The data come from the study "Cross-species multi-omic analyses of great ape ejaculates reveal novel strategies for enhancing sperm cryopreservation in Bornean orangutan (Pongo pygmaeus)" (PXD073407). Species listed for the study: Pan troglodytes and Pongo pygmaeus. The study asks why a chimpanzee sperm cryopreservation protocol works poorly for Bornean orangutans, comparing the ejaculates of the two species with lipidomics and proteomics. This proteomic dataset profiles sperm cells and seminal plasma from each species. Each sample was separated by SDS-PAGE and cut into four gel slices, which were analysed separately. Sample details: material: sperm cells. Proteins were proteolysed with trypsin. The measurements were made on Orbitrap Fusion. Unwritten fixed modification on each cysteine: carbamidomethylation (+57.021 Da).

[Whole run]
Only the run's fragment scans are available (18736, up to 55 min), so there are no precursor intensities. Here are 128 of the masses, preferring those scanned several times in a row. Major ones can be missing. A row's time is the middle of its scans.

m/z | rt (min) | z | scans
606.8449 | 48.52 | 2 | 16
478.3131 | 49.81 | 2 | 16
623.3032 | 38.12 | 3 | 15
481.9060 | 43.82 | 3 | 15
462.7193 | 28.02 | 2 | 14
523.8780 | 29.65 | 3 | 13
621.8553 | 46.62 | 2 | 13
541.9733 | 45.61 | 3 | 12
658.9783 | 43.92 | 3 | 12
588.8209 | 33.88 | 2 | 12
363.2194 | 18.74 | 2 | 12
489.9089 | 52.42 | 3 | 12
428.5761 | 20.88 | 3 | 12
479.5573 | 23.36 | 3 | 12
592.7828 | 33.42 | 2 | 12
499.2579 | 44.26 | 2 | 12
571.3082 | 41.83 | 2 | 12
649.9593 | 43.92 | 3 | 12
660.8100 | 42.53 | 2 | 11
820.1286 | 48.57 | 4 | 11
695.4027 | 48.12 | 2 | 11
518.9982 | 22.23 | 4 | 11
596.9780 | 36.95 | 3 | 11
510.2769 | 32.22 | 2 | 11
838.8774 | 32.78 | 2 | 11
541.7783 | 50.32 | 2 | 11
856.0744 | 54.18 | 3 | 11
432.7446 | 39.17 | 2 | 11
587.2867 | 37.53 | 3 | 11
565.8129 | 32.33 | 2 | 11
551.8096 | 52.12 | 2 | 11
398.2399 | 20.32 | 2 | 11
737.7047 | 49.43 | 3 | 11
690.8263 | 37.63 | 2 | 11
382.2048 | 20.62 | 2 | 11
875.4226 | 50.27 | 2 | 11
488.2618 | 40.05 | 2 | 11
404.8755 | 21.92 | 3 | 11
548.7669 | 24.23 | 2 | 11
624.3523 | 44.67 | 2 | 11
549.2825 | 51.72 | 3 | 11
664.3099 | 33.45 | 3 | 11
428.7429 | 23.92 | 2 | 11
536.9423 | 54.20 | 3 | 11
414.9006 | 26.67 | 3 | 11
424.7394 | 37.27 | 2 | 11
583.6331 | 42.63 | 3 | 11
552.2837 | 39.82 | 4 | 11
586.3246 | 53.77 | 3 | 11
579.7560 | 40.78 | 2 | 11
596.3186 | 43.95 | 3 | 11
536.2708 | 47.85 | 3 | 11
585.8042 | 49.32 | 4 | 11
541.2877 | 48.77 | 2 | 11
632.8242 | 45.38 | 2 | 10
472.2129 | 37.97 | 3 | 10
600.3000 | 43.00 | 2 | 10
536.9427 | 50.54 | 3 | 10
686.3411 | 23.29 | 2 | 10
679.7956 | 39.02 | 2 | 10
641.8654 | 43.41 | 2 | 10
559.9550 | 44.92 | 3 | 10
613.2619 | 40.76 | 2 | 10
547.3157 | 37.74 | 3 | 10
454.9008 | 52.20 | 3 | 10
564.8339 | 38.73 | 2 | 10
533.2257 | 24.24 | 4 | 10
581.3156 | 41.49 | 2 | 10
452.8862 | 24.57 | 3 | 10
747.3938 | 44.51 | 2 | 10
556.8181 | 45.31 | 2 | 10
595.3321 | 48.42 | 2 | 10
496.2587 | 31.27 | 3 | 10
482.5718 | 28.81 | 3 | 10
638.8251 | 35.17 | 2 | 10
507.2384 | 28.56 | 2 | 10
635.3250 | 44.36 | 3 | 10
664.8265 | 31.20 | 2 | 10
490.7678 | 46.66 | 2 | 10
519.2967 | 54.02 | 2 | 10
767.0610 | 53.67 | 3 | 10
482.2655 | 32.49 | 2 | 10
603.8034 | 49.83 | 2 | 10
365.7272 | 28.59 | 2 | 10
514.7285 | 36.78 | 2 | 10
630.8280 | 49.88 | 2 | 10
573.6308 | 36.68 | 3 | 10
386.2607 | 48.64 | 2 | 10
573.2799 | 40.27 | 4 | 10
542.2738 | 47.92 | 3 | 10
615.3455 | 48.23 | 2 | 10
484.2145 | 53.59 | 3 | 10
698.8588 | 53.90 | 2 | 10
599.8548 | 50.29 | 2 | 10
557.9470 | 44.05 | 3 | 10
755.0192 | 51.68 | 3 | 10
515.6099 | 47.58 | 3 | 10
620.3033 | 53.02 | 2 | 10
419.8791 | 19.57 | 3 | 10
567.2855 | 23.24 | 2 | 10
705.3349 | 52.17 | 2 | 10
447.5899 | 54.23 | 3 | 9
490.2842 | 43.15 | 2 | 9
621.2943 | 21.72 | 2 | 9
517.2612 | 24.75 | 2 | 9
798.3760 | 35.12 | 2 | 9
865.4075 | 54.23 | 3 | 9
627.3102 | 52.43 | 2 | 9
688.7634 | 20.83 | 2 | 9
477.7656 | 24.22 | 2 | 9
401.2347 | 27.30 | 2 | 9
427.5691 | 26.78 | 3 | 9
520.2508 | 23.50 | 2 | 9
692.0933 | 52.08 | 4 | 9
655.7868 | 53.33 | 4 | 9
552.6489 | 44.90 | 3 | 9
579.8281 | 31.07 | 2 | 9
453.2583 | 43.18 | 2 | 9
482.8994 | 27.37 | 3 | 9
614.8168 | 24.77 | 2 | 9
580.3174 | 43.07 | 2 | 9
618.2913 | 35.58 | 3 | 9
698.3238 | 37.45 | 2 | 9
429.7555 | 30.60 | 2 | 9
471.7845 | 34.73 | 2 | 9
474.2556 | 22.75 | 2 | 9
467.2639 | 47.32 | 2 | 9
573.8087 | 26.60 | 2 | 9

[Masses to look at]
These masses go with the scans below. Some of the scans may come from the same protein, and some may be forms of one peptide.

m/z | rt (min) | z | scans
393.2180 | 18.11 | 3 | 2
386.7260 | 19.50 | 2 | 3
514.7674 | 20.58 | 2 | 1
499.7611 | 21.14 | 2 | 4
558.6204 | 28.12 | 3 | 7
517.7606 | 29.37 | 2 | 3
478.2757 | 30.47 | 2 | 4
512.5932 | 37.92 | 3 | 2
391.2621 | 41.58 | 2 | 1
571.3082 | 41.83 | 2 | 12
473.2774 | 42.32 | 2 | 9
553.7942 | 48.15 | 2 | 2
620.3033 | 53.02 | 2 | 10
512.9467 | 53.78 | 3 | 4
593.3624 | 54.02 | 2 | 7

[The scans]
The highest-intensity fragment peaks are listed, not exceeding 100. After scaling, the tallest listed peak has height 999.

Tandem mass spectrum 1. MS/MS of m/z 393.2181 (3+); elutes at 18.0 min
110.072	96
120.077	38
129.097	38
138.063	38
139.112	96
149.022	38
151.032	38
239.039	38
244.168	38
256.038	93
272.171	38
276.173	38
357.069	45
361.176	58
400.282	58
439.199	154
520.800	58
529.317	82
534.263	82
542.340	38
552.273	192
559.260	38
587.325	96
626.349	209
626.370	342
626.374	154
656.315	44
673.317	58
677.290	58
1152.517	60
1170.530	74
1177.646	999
Top candidate: HAETLPEKPR (prob. 90%)
Peaks accounted for: [(110.072, "Imm-H"), (272.171, "y2"), (439.199, "b4"), (520.800, "y9^2+"), (529.317, "y4"), (534.263, "b5-18"), (552.273, "b5"), (626.370, "y5"), (1177.646, "parent")]

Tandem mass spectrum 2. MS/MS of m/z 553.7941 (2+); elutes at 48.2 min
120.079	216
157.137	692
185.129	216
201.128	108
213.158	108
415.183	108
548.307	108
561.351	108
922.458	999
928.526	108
Top candidate: ALDDMISTLK (prob. 65%) / something unlisted (prob. 35%)
Peaks accounted for: [(185.129, "b2"), (415.183, "b4"), (561.351, "y5"), (922.458, "y8")]

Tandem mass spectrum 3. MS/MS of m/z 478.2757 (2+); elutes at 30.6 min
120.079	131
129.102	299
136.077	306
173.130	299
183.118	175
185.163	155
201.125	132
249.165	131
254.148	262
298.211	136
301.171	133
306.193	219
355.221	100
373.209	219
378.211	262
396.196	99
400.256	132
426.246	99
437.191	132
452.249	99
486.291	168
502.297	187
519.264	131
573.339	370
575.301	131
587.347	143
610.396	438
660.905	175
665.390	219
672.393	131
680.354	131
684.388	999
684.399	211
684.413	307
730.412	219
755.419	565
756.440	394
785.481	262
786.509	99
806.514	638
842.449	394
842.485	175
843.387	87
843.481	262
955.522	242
Top candidate: LSAPTIPEK (prob. 99%)
Peaks accounted for: [(129.102, "y1-18"), (173.130, "a2"), (201.125, "b2"), (254.148, "b3-18"), (373.209, "y3"), (378.211, "y7^2+"), (452.249, "b5-18"), (486.291, "y4"), (587.347, "y5"), (684.388, "y6"), (755.419, "y7"), (842.449, "y8")]

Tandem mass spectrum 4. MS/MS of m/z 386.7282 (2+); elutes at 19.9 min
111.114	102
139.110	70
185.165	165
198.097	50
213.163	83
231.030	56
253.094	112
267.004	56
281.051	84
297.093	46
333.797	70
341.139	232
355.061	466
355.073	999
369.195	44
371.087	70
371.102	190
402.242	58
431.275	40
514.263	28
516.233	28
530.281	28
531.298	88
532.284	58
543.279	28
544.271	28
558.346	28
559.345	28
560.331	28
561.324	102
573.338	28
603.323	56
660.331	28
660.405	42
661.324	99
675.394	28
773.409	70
Top candidate: not identified

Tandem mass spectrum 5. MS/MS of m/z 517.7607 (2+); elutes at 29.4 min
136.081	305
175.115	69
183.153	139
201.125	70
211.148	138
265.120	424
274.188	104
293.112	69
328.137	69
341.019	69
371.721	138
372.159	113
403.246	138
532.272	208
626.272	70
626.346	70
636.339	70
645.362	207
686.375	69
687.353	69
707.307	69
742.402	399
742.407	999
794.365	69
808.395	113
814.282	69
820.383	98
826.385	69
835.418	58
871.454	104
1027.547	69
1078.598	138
Top candidate: YEPIEEVR (prob. 99%)
Peaks accounted for: [(265.120, "a2"), (274.188, "y2"), (293.112, "b2"), (372.159, "b3-18"), (532.272, "y4"), (645.362, "y5"), (742.407, "y6"), (871.454, "y7")]

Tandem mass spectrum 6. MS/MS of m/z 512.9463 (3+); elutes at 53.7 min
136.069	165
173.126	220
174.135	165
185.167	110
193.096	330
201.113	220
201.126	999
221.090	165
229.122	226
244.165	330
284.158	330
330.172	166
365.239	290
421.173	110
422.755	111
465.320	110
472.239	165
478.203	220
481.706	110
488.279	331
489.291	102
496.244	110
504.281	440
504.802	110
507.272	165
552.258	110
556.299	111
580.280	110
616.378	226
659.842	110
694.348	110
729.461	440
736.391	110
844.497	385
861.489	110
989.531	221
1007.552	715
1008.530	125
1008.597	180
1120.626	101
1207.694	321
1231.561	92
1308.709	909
Top candidate: DLTSIYDIKPFPK (prob. 99%)
Peaks accounted for: [(201.126, "a2"), (229.122, "b2"), (244.165, "y2"), (330.172, "b3"), (365.239, "y6^2+"), (422.755, "y7^2+"), (488.279, "y4"), (504.281, "y8^2+"), (507.272, "parent-17^3+"), (616.378, "y5"), (729.461, "y6"), (844.497, "y7"), (989.531, "y8-18"), (1007.552, "y8"), (1120.626, "y9"), (1207.694, "y10"), (1308.709, "y11")]

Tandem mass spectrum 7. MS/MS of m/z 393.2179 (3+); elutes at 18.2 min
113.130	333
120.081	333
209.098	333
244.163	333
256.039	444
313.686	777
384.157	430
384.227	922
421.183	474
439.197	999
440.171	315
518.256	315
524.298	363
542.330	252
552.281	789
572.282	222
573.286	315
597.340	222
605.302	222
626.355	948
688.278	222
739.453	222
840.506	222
Top candidate: HAETLPEKPR (prob. 65%) / something unlisted (prob. 35%)
Peaks accounted for: [(313.686, "y5^2+"), (421.183, "b4-18"), (439.197, "b4"), (552.281, "b5"), (739.453, "y6"), (840.506, "y7")]

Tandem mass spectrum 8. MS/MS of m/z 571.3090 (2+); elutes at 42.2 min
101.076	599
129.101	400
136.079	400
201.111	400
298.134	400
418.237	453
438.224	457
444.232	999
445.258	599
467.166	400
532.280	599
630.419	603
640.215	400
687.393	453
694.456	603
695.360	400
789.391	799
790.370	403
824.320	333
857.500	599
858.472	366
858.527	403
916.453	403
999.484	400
Top candidate: no confident match

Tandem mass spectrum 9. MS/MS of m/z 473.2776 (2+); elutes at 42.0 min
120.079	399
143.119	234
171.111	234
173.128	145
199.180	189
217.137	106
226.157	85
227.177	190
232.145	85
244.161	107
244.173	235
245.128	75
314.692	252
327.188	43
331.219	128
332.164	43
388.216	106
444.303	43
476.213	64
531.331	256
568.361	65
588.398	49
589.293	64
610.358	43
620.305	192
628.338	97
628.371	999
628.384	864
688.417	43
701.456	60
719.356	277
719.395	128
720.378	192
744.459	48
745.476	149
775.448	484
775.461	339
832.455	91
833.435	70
Top candidate: no peptide assigned

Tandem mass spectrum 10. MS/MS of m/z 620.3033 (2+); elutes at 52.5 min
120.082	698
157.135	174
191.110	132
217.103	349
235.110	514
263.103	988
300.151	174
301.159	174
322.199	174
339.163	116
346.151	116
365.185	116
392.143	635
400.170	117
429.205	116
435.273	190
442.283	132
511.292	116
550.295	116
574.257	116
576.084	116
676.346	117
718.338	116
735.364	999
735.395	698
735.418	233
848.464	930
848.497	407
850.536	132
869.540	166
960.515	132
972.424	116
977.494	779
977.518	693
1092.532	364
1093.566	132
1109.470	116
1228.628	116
Top candidate: FDEIVNM[Oxidation]LDK (prob. 90%)
Peaks accounted for: [(120.082, "Imm-F"), (235.110, "a2"), (263.103, "b2"), (392.143, "b3"), (718.338, "b6"), (735.364, "y6"), (848.464, "y7"), (977.494, "y8"), (1092.532, "y9")]

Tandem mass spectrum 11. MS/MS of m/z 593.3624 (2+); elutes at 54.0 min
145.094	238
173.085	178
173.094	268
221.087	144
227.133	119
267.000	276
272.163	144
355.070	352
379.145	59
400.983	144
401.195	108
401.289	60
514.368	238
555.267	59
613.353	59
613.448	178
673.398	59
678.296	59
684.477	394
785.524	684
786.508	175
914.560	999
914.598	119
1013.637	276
Top candidate: TAVETAVLLLR (prob. 99%)
Peaks accounted for: [(173.094, "b2"), (272.163, "b3"), (401.195, "b4"), (401.289, "y3"), (514.368, "y4"), (555.267, "b6-18"), (613.448, "y5"), (684.477, "y6"), (785.524, "y7"), (914.560, "y8"), (1013.637, "y9")]

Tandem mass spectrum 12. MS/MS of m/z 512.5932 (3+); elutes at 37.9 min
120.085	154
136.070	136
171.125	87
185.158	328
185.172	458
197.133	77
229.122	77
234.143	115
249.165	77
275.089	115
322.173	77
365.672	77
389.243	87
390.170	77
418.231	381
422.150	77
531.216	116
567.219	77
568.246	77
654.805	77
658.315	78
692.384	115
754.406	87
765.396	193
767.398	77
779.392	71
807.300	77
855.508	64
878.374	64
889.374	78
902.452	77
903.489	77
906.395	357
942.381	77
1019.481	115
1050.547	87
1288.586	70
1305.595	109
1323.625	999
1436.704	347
Top candidate: VLCNFHTFVPSSK (prob. 90%)
Peaks accounted for: [(234.143, "y2"), (418.231, "y4"), (422.150, "internal-CNF"), (1019.481, "b8"), (1323.625, "y11"), (1436.704, "y12")]

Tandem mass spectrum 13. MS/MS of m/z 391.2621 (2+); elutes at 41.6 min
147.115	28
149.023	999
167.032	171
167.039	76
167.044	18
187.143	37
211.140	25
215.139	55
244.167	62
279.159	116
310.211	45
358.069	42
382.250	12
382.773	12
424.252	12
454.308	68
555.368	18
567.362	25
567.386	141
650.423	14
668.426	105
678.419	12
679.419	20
Top candidate: LTLPLPK (prob. 50%) / LTIPIPK (prob. 50%)
Peaks accounted for, taking the likeliest candidate: [(147.115, "y1"), (187.143, "a2"), (215.139, "b2"), (244.167, "y2"), (310.211, "b3-18"), (454.308, "y4"), (567.386, "y5"), (650.423, "y6-18"), (668.426, "y6")]

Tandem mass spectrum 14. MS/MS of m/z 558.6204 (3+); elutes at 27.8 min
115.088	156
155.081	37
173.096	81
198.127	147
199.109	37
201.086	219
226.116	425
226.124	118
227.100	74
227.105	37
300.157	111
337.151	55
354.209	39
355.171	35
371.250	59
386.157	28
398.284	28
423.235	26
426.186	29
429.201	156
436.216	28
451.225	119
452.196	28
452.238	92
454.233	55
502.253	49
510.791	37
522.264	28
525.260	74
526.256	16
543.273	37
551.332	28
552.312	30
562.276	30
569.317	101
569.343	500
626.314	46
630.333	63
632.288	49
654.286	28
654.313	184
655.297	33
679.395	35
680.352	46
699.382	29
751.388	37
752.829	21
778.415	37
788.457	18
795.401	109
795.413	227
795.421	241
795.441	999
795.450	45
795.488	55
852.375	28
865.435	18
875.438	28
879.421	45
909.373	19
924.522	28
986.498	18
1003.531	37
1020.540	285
Top candidate: AEVEPQPQPEPTPVR (prob. 99%)
Peaks accounted for: [(173.096, "a2"), (199.109, "internal-PT"), (201.086, "b2"), (227.105, "internal-EP"), (300.157, "b3"), (429.201, "b4"), (454.233, "internal-VEPQ"), (526.256, "b5"), (551.332, "y5-18"), (552.312, "y5-17"), (569.343, "y5"), (626.314, "a6"), (654.313, "b6"), (778.415, "y7-17"), (795.441, "y7"), (879.421, "b8"), (1003.531, "y9-17")]

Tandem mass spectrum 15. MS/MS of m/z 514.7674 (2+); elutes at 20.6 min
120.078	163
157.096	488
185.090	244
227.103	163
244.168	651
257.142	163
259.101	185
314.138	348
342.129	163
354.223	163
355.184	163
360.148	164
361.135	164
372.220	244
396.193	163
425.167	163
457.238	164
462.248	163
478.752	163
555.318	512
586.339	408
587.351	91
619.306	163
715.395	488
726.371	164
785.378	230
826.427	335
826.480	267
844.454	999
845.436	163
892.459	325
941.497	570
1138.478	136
Top candidate: SPEETIQPK (prob. 95%)
Peaks accounted for: [(157.096, "a2"), (185.090, "b2"), (227.103, "internal-PE"), (244.168, "y2"), (314.138, "b3"), (372.220, "y3"), (425.167, "b4-18"), (462.248, "y8-18^2+"), (715.395, "y6"), (785.378, "b7"), (826.427, "y7-18"), (844.454, "y7"), (941.497, "y8")]

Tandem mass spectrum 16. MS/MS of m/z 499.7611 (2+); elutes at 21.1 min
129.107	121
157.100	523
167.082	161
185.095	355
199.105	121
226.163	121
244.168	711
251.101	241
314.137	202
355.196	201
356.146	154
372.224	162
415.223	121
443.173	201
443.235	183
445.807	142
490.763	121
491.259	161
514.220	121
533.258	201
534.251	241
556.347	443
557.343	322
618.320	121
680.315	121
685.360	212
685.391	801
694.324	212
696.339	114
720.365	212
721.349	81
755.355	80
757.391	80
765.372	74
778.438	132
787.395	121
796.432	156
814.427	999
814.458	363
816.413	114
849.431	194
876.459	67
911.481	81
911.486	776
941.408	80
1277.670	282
Top candidate: SPEEAIQPK (prob. 99%)
Peaks accounted for: [(157.100, "a2"), (167.082, "b2-18"), (185.095, "b2"), (244.168, "y2"), (314.137, "b3"), (355.196, "y3-17"), (356.146, "internal-PEE"), (372.224, "y3"), (443.173, "b4"), (490.763, "parent-18^2+"), (514.220, "b5"), (556.347, "y5"), (685.391, "y6"), (755.355, "b7"), (796.432, "y7-18"), (814.427, "y7"), (911.481, "y8")]

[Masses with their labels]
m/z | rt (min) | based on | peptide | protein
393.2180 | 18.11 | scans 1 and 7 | HAETLPEKPR | SPATA32
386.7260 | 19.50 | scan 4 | not assigned | -
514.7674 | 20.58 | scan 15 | SPEETIQPK | Thioredoxin domain-containing protein 2 (A0A2J8J0H5)
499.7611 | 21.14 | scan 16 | SPEEAIQPK | Thioredoxin domain-containing protein 2 (A0A2J8J0H5)
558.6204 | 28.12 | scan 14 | AEVEPQPQPEPTPVR | GAPDHS
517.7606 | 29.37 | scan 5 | YEPIEEVR | PLCZ1
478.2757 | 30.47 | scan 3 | LSAPTIPEK | SPATA32
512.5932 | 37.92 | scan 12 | VLCNFHTFVPSSK | SPMIP4
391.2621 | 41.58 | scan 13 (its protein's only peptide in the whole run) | LTLPLPK (I or L uncertain) | CCDC136 (rests on one peptide)
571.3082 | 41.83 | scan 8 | not assigned | -
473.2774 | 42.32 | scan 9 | not assigned | -
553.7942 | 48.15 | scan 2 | ALDDMISTLK (uncertain) | CCT3, if the peptide is right
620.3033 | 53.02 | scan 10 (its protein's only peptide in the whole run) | FDEIVNM[Oxidation]LDK | EPHA5 (rests on one peptide)
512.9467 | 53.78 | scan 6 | DLTSIYDIKPFPK | SPMIP4
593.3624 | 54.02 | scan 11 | TAVETAVLLLR | CCT3

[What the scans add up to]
- Scans 1 and 3: 2 peptides of Spermatogenesis associated 32 (SPATA32, H2QD89, Pan troglodytes). These scans cover residues 290-299 and 374-382 of its 382 residues. Scan 7 may belong here too.
- Scans 6 and 12: 2 peptides of Chromosome 7 open reading frame 31 (SPMIP4, H2QUA5, Pan troglodytes). These scans cover residues 363-375 and 419-431 of its 590 residues.
- Scans 15 and 16: 2 peptides of Thioredoxin domain-containing protein 2 (CK820_G0051575, A0A2J8J0H5, Pan troglodytes). These scans cover residues 106-114 and 316-324 of its 612 residues.